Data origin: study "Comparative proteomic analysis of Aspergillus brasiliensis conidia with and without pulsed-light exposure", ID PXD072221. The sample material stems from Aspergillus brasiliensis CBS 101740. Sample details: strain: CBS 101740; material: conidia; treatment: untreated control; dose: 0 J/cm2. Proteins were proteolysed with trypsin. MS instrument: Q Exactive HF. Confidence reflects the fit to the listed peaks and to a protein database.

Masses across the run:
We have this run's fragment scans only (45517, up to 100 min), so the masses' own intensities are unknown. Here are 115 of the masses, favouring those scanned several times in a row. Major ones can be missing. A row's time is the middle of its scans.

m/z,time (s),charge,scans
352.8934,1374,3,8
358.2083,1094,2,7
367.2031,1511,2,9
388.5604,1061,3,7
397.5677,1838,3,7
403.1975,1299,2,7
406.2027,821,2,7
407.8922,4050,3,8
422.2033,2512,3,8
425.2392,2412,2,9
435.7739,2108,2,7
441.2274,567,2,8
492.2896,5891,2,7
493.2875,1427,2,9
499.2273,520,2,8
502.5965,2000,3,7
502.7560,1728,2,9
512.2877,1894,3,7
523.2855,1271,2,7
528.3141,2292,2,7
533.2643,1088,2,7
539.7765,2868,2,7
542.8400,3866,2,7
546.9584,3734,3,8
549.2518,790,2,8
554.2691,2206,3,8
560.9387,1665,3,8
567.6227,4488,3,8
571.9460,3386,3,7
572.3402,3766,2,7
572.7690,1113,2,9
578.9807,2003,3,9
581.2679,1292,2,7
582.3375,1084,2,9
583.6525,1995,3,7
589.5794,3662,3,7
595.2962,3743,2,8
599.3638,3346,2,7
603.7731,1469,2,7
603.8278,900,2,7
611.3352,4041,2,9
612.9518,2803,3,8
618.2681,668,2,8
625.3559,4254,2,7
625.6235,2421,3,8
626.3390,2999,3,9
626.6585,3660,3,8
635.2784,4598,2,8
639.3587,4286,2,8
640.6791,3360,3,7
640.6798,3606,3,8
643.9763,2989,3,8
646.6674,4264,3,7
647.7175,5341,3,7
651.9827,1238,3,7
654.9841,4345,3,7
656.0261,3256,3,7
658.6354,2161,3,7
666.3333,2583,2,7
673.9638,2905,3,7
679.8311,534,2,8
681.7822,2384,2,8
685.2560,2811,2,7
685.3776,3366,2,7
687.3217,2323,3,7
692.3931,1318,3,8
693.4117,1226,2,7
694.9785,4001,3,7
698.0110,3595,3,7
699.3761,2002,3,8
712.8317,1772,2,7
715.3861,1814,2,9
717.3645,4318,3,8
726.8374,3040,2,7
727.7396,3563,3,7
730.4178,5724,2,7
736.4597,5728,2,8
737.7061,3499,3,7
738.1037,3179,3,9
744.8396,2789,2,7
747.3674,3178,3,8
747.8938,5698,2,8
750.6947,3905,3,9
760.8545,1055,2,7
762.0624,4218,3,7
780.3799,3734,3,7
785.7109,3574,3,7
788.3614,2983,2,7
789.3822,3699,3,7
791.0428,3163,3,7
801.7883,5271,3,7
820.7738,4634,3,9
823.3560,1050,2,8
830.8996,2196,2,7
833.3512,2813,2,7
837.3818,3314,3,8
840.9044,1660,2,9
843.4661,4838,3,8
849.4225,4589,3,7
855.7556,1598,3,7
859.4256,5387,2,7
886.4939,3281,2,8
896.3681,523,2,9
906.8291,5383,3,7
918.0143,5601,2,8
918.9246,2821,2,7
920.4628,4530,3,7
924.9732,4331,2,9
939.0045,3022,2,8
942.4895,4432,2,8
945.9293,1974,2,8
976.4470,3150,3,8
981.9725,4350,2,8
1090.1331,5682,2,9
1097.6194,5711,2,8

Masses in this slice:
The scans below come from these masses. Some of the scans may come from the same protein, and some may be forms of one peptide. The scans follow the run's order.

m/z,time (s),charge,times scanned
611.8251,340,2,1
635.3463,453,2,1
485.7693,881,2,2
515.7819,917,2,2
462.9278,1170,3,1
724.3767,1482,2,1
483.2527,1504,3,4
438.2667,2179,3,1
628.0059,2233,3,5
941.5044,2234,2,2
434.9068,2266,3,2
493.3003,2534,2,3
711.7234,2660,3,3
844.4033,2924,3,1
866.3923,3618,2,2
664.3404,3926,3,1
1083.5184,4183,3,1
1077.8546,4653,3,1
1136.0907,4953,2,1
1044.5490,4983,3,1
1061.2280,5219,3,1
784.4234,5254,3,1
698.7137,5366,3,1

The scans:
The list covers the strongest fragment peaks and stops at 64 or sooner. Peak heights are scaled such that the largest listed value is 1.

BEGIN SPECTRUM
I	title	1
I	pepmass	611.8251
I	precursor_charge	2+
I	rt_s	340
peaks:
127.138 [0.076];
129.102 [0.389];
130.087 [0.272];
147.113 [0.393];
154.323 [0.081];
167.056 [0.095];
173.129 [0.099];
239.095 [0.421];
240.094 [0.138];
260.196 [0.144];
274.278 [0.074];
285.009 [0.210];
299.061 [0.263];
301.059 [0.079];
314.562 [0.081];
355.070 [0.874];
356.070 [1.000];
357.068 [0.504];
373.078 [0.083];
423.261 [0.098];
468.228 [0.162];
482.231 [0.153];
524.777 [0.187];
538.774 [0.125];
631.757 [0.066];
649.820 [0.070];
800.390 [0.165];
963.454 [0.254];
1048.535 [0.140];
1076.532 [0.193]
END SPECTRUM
Match: AGKEREEYLK, probability 0.90
Peak identities: 129.102 (y1-H2O), 130.087 (y1-NH3), 147.113 (y1), 260.196 (y2), 423.261 (y3), 482.231 (b8^2+), 538.774 (b9^2+), 800.390 (b7), 963.454 (b8), 1076.532 (b9)

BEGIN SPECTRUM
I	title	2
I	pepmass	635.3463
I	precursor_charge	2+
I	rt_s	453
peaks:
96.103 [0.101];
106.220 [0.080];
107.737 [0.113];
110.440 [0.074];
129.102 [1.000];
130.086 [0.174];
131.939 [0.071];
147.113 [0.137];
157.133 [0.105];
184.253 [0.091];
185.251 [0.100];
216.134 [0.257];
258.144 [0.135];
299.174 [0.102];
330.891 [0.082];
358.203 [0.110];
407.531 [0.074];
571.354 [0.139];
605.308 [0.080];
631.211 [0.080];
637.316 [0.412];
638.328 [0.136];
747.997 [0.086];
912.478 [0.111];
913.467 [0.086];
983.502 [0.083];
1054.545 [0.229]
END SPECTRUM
Match: SKAAFKPTYEK, probability 0.99
Peak identities: 129.102 (y1-H2O), 130.086 (y1-NH3), 147.113 (y1), 216.134 (b2), 258.144 (y2-H2O), 358.203 (b4), 637.316 (y5), 912.478 (y7), 983.502 (y8), 1054.545 (y9)

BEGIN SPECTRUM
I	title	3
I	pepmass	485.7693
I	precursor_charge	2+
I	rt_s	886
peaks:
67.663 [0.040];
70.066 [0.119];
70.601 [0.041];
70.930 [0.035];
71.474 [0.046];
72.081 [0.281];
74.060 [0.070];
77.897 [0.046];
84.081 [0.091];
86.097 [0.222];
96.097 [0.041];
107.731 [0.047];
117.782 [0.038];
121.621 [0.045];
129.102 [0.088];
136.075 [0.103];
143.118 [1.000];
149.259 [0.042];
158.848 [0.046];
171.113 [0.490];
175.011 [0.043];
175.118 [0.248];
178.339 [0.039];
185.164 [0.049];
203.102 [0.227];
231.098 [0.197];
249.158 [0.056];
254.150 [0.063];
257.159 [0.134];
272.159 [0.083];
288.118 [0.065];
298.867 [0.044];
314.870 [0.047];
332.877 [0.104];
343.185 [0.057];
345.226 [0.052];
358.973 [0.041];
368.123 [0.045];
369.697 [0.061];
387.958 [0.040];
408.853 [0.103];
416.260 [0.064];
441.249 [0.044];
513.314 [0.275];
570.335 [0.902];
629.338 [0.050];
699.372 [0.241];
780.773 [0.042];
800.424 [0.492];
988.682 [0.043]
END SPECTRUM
Match: AVTEGPAAVR, probability 0.99
Peak identities: 70.066 (imm P), 72.081 (imm V), 74.060 (imm T), 143.118 (a2), 171.113 (b2), 175.118 (y1), 203.102 (TE-CO internal), 231.098 (TE internal), 254.150 (b3-H2O), 257.159 (y5^2+), 272.159 (b3), 288.118 (TEG internal), 345.226 (y3), 416.260 (y4), 441.249 (y9-H2O^2+), 513.314 (y5), 570.335 (y6), 699.372 (y7), 800.424 (y8)

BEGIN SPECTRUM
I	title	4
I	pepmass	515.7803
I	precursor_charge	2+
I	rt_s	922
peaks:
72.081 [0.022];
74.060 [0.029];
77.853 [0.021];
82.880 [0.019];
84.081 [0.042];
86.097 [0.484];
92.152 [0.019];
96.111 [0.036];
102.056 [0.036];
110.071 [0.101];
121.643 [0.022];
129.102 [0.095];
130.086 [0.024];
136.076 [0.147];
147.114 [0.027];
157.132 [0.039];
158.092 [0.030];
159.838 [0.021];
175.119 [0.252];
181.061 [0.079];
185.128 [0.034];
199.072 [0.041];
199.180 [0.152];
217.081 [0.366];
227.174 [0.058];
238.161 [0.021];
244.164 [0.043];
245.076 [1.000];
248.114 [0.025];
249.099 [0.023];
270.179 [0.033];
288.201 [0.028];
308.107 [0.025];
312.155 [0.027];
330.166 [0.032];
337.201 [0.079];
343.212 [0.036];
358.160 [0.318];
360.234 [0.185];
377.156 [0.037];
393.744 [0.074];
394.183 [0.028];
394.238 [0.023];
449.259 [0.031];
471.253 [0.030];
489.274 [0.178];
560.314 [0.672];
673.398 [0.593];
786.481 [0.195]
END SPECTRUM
Match: DELLAEGKR, probability 0.99
Peak identities: 84.081 (imm K-NH3), 86.097 (imm L/I), 102.056 (imm E), 157.132 (LA-CO internal), 158.092 (y1-NH3), 175.119 (y1), 185.128 (LA internal), 199.180 (LL-CO internal), 217.081 (a2), 227.174 (LL internal), 245.076 (b2), 330.166 (a3), 337.201 (y6^2+), 343.212 (y3-NH3), 358.160 (b3), 360.234 (y3), 393.744 (y7^2+), 449.259 (y8-H2O^2+), 489.274 (y4), 560.314 (y5), 673.398 (y6), 786.481 (y7)

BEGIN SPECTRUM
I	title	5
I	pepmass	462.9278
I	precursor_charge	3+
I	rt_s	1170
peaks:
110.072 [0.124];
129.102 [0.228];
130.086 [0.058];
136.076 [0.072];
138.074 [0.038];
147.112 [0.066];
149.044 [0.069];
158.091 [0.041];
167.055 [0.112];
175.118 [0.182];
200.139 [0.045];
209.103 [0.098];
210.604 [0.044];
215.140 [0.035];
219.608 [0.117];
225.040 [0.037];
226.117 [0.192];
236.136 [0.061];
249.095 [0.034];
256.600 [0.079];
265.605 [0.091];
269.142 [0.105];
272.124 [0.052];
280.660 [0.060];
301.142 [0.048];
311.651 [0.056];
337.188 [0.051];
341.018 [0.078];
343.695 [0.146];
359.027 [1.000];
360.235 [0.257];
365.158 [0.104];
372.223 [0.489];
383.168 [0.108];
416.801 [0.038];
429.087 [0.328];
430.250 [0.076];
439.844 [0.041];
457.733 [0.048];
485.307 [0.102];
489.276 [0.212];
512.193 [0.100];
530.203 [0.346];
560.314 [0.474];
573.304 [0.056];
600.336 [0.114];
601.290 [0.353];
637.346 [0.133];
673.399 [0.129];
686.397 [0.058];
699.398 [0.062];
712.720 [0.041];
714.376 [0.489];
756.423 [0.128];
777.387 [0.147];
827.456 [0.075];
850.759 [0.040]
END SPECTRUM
Relative to scan 4, this peptide measures about 356.22 Da heavier. Recurring here: scan 4's y1, y3, y4, y5 and y6. Moved by the same mass: scan 4's b2 to 601.290 (b5 here), b3 to 714.376 (b6 here).
Match: ISRDELLAEGKR, probability 0.99
Peak identities: 158.091 (y1-NH3), 175.118 (y1), 236.136 (y4-H2O^2+), 280.660 (y5^2+), 360.235 (y3), 489.276 (y4), 560.314 (y5), 601.290 (b5), 637.346 (y11^2+), 673.399 (y6), 714.376 (b6), 827.456 (b7)
Likely co-fragmented peptide: AHSSM(+15.99)VGVDLPQK/3 at m/z 462.23, with 147.112 (y1), 209.103 (b2), 372.223 (y3), 383.168 (b4), 485.307 (y4), 530.203 (b5), 600.336 (y5), 699.398 (y6), 756.423 (y7)

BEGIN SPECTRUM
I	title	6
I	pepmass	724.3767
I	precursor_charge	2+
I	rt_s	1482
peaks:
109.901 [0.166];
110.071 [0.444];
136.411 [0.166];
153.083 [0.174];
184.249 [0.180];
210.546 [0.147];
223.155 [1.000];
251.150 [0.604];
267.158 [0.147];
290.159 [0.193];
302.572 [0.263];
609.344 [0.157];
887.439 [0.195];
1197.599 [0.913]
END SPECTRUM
Match: HIGPGVYDIHSPR, probability 0.90
Peak identities: 110.071 (imm H), 223.155 (a2), 251.150 (b2), 290.159 (b3-H2O), 609.344 (y5), 887.439 (y7), 1197.599 (y11)

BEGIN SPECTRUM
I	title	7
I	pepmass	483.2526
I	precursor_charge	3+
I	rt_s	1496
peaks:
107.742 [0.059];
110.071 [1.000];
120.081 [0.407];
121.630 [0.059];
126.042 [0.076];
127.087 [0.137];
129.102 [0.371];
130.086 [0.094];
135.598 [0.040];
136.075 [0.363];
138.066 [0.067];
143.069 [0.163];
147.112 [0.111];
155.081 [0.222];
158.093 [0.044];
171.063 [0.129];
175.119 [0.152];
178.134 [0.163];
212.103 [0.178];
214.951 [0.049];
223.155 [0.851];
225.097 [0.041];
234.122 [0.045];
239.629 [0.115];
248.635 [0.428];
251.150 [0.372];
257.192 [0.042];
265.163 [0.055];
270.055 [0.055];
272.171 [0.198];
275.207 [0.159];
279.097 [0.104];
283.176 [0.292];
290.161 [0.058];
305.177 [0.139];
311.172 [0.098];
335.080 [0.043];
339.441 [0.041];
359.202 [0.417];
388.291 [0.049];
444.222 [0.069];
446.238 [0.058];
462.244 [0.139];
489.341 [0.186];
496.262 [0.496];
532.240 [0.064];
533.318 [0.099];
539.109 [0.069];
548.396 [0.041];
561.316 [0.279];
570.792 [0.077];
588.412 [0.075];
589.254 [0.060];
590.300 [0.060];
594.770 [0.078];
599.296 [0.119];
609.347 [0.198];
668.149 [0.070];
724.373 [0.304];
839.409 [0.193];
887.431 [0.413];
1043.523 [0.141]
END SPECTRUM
The same neutral mass as scan 6, in a different charge state and at about the same time. Recurring here: scan 6's b2, y5 and y7.
Match: HIGPGVYDIHSPR, probability 0.99
Peak identities: 110.071 (imm H), 127.087 (GP-CO internal), 136.075 (imm Y), 155.081 (GP internal), 158.093 (y1-NH3), 175.119 (y1), 212.103 (GPG internal), 223.155 (a2), 225.097 (HS internal), 239.629 (y4-H2O^2+), 248.635 (y4^2+), 251.150 (b2), 272.171 (y2), 279.097 (YD internal), 290.161 (b3-H2O), 305.177 (y5^2+), 311.172 (GPGV internal), 359.202 (y3), 444.222 (y7^2+), 462.244 (b5), 496.262 (y4), 532.240 (PGVYD internal), 533.318 (a6), 561.316 (b6), 570.792 (y10^2+), 590.300 (y11-H2O^2+), 599.296 (y11^2+), 609.347 (y5), 724.373 (b7), 839.409 (b8), 887.431 (y7), 1043.523 (y9)

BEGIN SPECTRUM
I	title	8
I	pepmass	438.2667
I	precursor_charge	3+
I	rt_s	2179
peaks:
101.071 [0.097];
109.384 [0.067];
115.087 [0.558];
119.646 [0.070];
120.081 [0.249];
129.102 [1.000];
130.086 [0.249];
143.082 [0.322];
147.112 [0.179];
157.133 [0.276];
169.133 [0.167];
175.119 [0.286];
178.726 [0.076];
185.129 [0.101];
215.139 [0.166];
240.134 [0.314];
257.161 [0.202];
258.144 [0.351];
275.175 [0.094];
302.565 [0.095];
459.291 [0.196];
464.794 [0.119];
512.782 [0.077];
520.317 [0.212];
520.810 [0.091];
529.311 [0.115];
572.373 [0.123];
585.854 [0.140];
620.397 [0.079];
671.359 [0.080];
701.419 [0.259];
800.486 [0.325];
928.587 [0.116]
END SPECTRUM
Match: AAIEKVELAIQK, probability 0.99
Peak identities: 101.071 (imm Q), 115.087 (a2), 129.102 (y1-H2O), 130.086 (y1-NH3), 143.082 (b2), 147.112 (y1), 157.133 (AI-CO internal), 185.129 (AI internal), 257.161 (y2-H2O), 258.144 (y2-NH3), 275.175 (y2), 459.291 (y4), 464.794 (y8^2+), 520.317 (y9-H2O^2+), 520.810 (y9-NH3^2+), 529.311 (y9^2+), 572.373 (y5), 585.854 (y10^2+), 701.419 (y6), 800.486 (y7), 928.587 (y8)

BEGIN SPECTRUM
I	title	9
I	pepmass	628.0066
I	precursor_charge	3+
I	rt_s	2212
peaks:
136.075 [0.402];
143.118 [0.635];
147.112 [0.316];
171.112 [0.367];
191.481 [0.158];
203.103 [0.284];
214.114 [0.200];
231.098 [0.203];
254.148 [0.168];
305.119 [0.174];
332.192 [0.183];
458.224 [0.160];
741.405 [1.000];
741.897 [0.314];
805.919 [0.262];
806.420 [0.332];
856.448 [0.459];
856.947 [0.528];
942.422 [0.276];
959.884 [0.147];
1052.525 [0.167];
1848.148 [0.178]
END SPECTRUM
Match: AVTEGPAAVREQLEVNAK, probability 0.90
Peak identities: 143.118 (a2), 147.112 (y1), 171.112 (b2), 203.103 (TE-CO internal), 231.098 (TE internal), 254.148 (b3-H2O), 332.192 (y3), 458.224 (b5), 741.405 (y14^2+), 805.919 (y15^2+), 806.420 (y15^2+ iso1), 856.448 (y16^2+), 856.947 (y16^2+ iso1)

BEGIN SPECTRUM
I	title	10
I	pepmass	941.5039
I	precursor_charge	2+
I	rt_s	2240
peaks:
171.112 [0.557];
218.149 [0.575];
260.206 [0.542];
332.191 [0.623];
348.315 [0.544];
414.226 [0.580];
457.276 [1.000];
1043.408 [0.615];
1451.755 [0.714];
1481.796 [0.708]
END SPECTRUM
Match: AVTEGPAAVREQLEVNAK, probability 0.90
Peak identities: 171.112 (b2), 218.149 (y2), 332.191 (y3), 1481.796 (y14)

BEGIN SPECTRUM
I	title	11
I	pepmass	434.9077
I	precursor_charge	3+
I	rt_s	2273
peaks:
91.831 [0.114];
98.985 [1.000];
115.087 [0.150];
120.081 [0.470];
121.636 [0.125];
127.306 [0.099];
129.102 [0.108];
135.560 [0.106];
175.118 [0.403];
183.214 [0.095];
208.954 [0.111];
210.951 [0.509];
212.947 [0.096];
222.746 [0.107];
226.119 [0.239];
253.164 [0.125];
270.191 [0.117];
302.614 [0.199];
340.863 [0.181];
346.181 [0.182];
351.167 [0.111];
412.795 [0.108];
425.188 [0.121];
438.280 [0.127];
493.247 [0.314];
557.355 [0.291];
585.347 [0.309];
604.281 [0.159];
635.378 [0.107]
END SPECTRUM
Match: IRPAFPQFGNR, probability 0.99
Peak identities: 120.081 (imm F), 175.118 (y1), 253.164 (b2-NH3), 270.191 (b2), 346.181 (y3), 351.167 (y6-NH3^2+), 438.280 (b4), 493.247 (y4), 557.355 (a5), 585.347 (b5), 604.281 (y5-NH3)

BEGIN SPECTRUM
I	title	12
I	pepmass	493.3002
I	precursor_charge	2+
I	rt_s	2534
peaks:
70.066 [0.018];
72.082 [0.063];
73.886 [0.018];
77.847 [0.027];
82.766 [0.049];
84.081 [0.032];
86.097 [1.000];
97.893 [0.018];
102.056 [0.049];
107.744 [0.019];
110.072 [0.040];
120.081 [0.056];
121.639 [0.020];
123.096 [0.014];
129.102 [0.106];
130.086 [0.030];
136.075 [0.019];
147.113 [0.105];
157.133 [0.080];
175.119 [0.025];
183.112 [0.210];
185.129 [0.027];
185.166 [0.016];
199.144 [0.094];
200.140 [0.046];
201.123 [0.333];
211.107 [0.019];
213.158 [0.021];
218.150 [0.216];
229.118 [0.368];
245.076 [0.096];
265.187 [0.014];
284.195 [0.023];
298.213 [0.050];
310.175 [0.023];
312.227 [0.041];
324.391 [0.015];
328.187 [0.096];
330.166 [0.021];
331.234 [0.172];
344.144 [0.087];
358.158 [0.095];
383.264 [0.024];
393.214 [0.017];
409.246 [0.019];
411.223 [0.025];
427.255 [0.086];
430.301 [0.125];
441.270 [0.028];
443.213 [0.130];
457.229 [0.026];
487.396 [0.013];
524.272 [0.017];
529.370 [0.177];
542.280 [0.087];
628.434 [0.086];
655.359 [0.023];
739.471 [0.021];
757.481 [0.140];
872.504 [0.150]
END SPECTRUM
Match: LDEVVVIAK, probability 0.99
Peak identities: 72.082 (imm V), 84.081 (imm K-NH3), 86.097 (imm L/I), 102.056 (imm E), 129.102 (y1-H2O), 130.086 (y1-NH3), 147.113 (y1), 157.133 (IA-CO internal), 185.129 (IA internal), 185.166 (VI-CO internal), 199.144 (VV internal), 200.140 (y2-H2O), 201.123 (a2), 211.107 (b2-H2O), 213.158 (VI internal), 218.150 (y2), 229.118 (b2), 245.076 (DE internal), 265.187 (y5^2+), 284.195 (VIA internal), 298.213 (VVV internal), 310.175 (EVV-H2O internal), 312.227 (VVI internal), 328.187 (EVV internal), 330.166 (a3), 331.234 (y3), 344.144 (DEV internal), 358.158 (b3), 383.264 (VVIA internal), 427.255 (EVVV internal), 430.301 (y4), 443.213 (DEVV internal), 457.229 (b4), 529.370 (y5), 628.434 (y6), 655.359 (b6), 739.471 (y7-H2O), 757.481 (y7), 872.504 (y8)

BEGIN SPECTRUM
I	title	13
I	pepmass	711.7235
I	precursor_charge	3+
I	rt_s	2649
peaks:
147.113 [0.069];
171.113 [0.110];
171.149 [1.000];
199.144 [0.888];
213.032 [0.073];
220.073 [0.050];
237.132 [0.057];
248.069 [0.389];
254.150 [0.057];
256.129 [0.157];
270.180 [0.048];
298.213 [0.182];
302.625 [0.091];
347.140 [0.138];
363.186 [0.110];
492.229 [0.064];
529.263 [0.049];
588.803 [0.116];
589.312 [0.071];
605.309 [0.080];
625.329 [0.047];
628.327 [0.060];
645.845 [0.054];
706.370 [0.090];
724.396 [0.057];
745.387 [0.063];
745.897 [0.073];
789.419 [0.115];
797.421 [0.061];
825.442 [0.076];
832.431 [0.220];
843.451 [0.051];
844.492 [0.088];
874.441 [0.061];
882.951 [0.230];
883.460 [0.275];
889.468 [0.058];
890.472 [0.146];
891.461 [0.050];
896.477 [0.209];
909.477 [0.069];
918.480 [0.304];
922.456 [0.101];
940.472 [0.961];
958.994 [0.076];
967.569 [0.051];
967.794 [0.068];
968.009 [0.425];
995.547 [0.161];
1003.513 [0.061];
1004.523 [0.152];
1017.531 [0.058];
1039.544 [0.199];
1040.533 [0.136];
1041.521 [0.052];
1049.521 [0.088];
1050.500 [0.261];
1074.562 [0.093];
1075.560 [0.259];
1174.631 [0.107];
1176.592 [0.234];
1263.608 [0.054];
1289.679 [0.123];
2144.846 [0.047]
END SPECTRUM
Match: VVVATSSSLLHVPHTLESEK, probability 0.99
Peak identities: 147.113 (y1), 171.113 (VA internal), 171.149 (a2), 199.144 (b2), 237.132 (HV internal), 270.180 (VVA internal), 298.213 (b3), 363.186 (y3), 492.229 (y4), 588.803 (y10^2+), 605.309 (y5), 706.370 (y6), 832.431 (y15^2+), 844.492 (b9), 874.441 (y16-NH3^2+), 882.951 (y16^2+), 883.460 (y16^2+ iso1), 909.477 (y17-H2O^2+), 918.480 (y17^2+), 922.456 (y8-H2O), 940.472 (y8), 958.994 (y18-H2O^2+), 968.009 (y18^2+), 1017.531 (y19^2+), 1039.544 (y9), 1176.592 (y10), 1289.679 (y11)

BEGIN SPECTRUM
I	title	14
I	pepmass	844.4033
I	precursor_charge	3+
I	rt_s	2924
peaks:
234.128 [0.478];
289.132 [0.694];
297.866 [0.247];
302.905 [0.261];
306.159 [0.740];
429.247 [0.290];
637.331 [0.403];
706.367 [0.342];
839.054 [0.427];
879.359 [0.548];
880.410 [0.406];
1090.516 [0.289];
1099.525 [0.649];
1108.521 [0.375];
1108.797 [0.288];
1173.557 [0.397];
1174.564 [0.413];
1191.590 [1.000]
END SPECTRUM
Match: WFDSNYHYVKPTLQDNQTFK, probability 0.60
Peak identities: 306.159 (a2), 637.331 (y5), 880.410 (y7), 1090.516 (y18-H2O^2+), 1099.525 (y18^2+), 1174.564 (y10-NH3), 1191.590 (y10)

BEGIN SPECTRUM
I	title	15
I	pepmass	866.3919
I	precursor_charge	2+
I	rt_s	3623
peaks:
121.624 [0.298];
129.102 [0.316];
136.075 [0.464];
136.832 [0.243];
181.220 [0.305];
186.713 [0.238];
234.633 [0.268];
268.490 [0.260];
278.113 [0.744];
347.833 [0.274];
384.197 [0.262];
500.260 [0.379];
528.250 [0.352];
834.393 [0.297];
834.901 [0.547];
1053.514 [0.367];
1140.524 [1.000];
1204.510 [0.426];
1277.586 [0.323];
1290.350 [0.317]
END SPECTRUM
Match: YNLHSLDEYFAM(+15.99)GR, probability 0.60
Peak identities: 136.075 (imm Y), 278.113 (b2), 500.260 (a4), 528.250 (b4), 834.393 (precursor-CH4SO^2+), 834.901 (precursor-CH4SO^2+ iso1), 1204.510 (y10), 1277.586 (y11-CH4SO)

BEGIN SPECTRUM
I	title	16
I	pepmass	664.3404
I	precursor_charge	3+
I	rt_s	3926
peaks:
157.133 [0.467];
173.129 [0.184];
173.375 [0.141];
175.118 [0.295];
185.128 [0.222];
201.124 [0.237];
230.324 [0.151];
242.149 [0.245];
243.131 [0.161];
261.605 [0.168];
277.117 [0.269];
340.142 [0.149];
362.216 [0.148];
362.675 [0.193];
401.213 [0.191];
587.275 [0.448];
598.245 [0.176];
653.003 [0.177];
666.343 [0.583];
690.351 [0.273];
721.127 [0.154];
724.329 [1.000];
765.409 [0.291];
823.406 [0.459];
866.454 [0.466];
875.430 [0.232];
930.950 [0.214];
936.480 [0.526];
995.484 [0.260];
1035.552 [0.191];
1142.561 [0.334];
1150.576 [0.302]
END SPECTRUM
Match: IQEELDLDVLVHGEPER, probability 0.99
Peak identities: 175.118 (y1), 242.149 (b2), 243.131 (EL internal), 362.675 (y6^2+), 401.213 (y3), 587.275 (y5), 724.329 (y6), 823.406 (y7), 875.430 (y15^2+), 930.950 (y16-NH3^2+), 936.480 (y8), 1035.552 (y9), 1150.576 (y10)
Likely co-fragmented peptide: AIFETVGSFVEK/2 at m/z 663.85, with 185.128 (b2), 666.343 (y6), 765.409 (y7), 866.454 (y8), 1142.561 (y10)

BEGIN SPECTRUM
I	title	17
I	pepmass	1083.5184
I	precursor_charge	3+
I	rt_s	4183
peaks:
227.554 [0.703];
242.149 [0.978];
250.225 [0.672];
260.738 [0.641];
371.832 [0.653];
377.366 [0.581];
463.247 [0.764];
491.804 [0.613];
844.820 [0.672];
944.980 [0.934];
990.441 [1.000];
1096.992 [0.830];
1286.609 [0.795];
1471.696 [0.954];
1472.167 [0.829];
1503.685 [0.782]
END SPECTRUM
Match: IQEELDLDVLVHGEPERNDM(+15.99)VQYFGER selected as M+2, probability 0.50; IQEELDLDVLVHGEPERN(+0.98)DM(+15.99)VQYFGER selected as M+1, probability 0.05
A deamidated peptide is hard to tell from a heavier isotope of the unmodified one.
Peak identities (first sequence): 242.149 (b2), 990.441 (y16^2+), 1472.167 (b25^2+)

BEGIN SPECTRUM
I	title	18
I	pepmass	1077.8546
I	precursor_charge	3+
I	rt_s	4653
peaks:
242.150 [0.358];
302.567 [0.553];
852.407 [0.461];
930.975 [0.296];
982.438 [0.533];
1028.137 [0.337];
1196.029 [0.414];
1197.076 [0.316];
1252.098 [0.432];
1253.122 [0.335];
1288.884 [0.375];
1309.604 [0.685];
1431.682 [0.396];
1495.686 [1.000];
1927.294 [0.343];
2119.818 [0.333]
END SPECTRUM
Match: IQEELDLDVLVHGEPERNDMVQYFGER selected as M+1, probability 0.60
Peak identities: 242.150 (b2), 982.438 (y16^2+), 1252.098 (y21^2+), 1309.604 (y22^2+)

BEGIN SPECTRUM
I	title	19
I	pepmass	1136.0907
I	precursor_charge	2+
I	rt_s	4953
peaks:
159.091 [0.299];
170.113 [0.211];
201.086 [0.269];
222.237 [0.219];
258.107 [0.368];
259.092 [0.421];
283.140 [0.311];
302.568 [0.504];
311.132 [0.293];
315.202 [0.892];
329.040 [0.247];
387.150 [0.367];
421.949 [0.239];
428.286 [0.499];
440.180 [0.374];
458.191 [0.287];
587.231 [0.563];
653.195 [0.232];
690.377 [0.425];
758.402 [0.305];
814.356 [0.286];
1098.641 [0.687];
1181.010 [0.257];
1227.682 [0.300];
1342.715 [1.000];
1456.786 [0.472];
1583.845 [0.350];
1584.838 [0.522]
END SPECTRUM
Match: EAGAEEVQIDEPVLVFDLPAK selected as M+2, probability 0.99
Peak identities: 201.086 (b2), 258.107 (b3), 259.092 (EE internal), 311.132 (b4-H2O), 315.202 (y3), 387.150 (GAEE internal), 428.286 (y4), 440.180 (b5-H2O), 458.191 (b5), 587.231 (b6), 690.377 (y6), 814.356 (b8), 1098.641 (y10), 1227.682 (y11), 1342.715 (y12), 1583.845 (y14), 1584.838 (y14 iso1)

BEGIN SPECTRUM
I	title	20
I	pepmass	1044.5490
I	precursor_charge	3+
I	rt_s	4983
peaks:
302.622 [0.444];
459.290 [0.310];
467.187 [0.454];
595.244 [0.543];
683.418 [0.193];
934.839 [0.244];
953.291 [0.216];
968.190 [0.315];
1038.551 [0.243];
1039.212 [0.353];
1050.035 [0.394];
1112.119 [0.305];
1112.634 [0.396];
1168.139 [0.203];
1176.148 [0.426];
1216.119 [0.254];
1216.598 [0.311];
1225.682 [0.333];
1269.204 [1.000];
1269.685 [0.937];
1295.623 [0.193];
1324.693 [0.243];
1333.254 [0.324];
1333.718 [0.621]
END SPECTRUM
Match: DDVHQSVQAQQLALALRDEVVDLEAAGIK, probability 0.90
Peak identities: 459.290 (y5), 467.187 (b4), 595.244 (b5), 683.418 (y7-H2O), 934.839 (y26^3+), 1038.551 (precursor-H2O^3+), 1112.119 (y21^2+), 1176.148 (y22^2+), 1216.119 (b22^2+), 1225.682 (y23^2+), 1269.204 (y24^2+), 1324.693 (y25-NH3^2+), 1333.254 (y25^2+)

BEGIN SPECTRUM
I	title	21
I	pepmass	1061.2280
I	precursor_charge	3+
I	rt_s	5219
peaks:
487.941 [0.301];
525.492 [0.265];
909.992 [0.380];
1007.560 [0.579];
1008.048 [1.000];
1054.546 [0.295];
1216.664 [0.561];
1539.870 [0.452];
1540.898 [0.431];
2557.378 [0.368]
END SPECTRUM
Match: IVDSAFTVAFDPVYDPLLAAVKDATNTGIR selected as M+2, probability 0.60
Peak identities: 1007.560 (y19^2+), 1054.546 (precursor-H2O^3+), 1216.664 (y12), 1539.870 (y15)

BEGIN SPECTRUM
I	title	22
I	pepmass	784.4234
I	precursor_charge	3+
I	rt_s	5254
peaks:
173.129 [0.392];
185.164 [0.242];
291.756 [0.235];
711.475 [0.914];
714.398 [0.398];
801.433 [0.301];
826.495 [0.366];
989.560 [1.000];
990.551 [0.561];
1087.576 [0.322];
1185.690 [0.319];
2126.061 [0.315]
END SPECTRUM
Match: IVDSAFTVAFDPVYDPLLAAVK, probability 0.60
Peak identities: 185.164 (a2), 711.475 (y7), 826.495 (y8), 989.560 (y9), 1185.690 (y11)

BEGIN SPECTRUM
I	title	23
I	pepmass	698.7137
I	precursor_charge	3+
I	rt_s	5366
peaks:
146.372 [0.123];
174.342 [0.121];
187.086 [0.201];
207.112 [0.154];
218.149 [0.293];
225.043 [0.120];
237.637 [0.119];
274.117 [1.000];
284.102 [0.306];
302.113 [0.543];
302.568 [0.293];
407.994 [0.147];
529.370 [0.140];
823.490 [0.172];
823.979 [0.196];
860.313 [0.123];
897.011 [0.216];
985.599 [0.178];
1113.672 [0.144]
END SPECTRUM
Match: DWFSFAVQKLDEVVVIAK, probability 0.90
Peak identities: 218.149 (y2), 274.117 (a2), 284.102 (b2-H2O), 302.113 (b2), 529.370 (y5), 897.011 (y16^2+), 985.599 (y9)

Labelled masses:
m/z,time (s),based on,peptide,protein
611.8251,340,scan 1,AGKEREEYLK,5-methyltetrahydropteroyltriglutamate--homocysteine S-methyltransferase (A0A1L9UI03)
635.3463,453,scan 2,SKAAFKPTYEK,5-methyltetrahydropteroyltriglutamate--homocysteine S-methyltransferase (A0A1L9UI03)
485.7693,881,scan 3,AVTEGPAAVR,5-methyltetrahydropteroyltriglutamate--homocysteine S-methyltransferase (A0A1L9UI03)
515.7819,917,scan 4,DELLAEGKR,5-methyltetrahydropteroyltriglutamate--homocysteine S-methyltransferase (A0A1L9UI03)
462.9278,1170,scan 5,ISRDELLAEGKR,5-methyltetrahydropteroyltriglutamate--homocysteine S-methyltransferase (A0A1L9UI03)
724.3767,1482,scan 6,HIGPGVYDIHSPR,5-methyltetrahydropteroyltriglutamate--homocysteine S-methyltransferase (A0A1L9UI03)
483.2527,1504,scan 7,HIGPGVYDIHSPR,5-methyltetrahydropteroyltriglutamate--homocysteine S-methyltransferase (A0A1L9UI03)
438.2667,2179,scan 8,AAIEKVELAIQK,5-methyltetrahydropteroyltriglutamate--homocysteine S-methyltransferase (A0A1L9UI03)
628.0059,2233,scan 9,AVTEGPAAVREQLEVNAK,5-methyltetrahydropteroyltriglutamate--homocysteine S-methyltransferase (A0A1L9UI03)
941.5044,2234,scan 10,AVTEGPAAVREQLEVNAK,5-methyltetrahydropteroyltriglutamate--homocysteine S-methyltransferase (A0A1L9UI03)
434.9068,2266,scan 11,IRPAFPQFGNR,Uncharacterized protein (A0A1L9UPP3)
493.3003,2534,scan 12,LDEVVVIAK,5-methyltetrahydropteroyltriglutamate--homocysteine S-methyltransferase (A0A1L9UI03)
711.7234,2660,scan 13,VVVATSSSLLHVPHTLESEK,5-methyltetrahydropteroyltriglutamate--homocysteine S-methyltransferase (A0A1L9UI03)
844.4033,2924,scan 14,WFDSNYHYVKPTLQDNQTFK (uncertain),"5-methyltetrahydropteroyltriglutamate--homocysteine S-methyltransferase (A0A1L9UI03), if the peptide is right"
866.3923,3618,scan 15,YNLHSLDEYFAM(+15.99)GR (uncertain),"5-methyltetrahydropteroyltriglutamate--homocysteine S-methyltransferase (A0A1L9UI03), if the peptide is right"
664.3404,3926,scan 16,IQEELDLDVLVHGEPER,5-methyltetrahydropteroyltriglutamate--homocysteine S-methyltransferase (A0A1L9UI03)
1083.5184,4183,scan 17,IQEELDLDVLVHGEPERNDM(+15.99)VQYFGER selected as M+2 (only a guess),"5-methyltetrahydropteroyltriglutamate--homocysteine S-methyltransferase (A0A1L9UI03), if the peptide is right"
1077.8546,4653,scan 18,IQEELDLDVLVHGEPERNDMVQYFGER selected as M+1 (uncertain),"5-methyltetrahydropteroyltriglutamate--homocysteine S-methyltransferase (A0A1L9UI03), if the peptide is right"
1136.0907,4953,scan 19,EAGAEEVQIDEPVLVFDLPAK selected as M+2,5-methyltetrahydropteroyltriglutamate--homocysteine S-methyltransferase (A0A1L9UI03)
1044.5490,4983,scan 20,DDVHQSVQAQQLALALRDEVVDLEAAGIK,5-methyltetrahydropteroyltriglutamate--homocysteine S-methyltransferase (A0A1L9UI03)
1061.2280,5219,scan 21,IVDSAFTVAFDPVYDPLLAAVKDATNTGIR selected as M+2 (uncertain),"Methionine aminopeptidase 2 (A0A1L9UIE1), if the peptide is right"
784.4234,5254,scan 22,IVDSAFTVAFDPVYDPLLAAVK (uncertain),"Methionine aminopeptidase 2 (A0A1L9UIE1), if the peptide is right"
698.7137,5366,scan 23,DWFSFAVQKLDEVVVIAK,5-methyltetrahydropteroyltriglutamate--homocysteine S-methyltransferase (A0A1L9UI03)

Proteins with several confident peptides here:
- Scans 1, 2, 3, 4, 5, 6, 7, 8, 9, 10, 12, 13, 16, 19, 20 and 23: 14 peptides of 5-methyltetrahydropteroyltriglutamate--homocysteine S-methyltransferase (ASPBRDRAFT_31046, A0A1L9UI03). These scans cover residues 30-41, 206-237, 314-325, 331-350, 358-393, 488-504, 583-611, 628-637 and 703-715 of its 774 residues. Scans 14, 15, 17 and 18 may belong here too.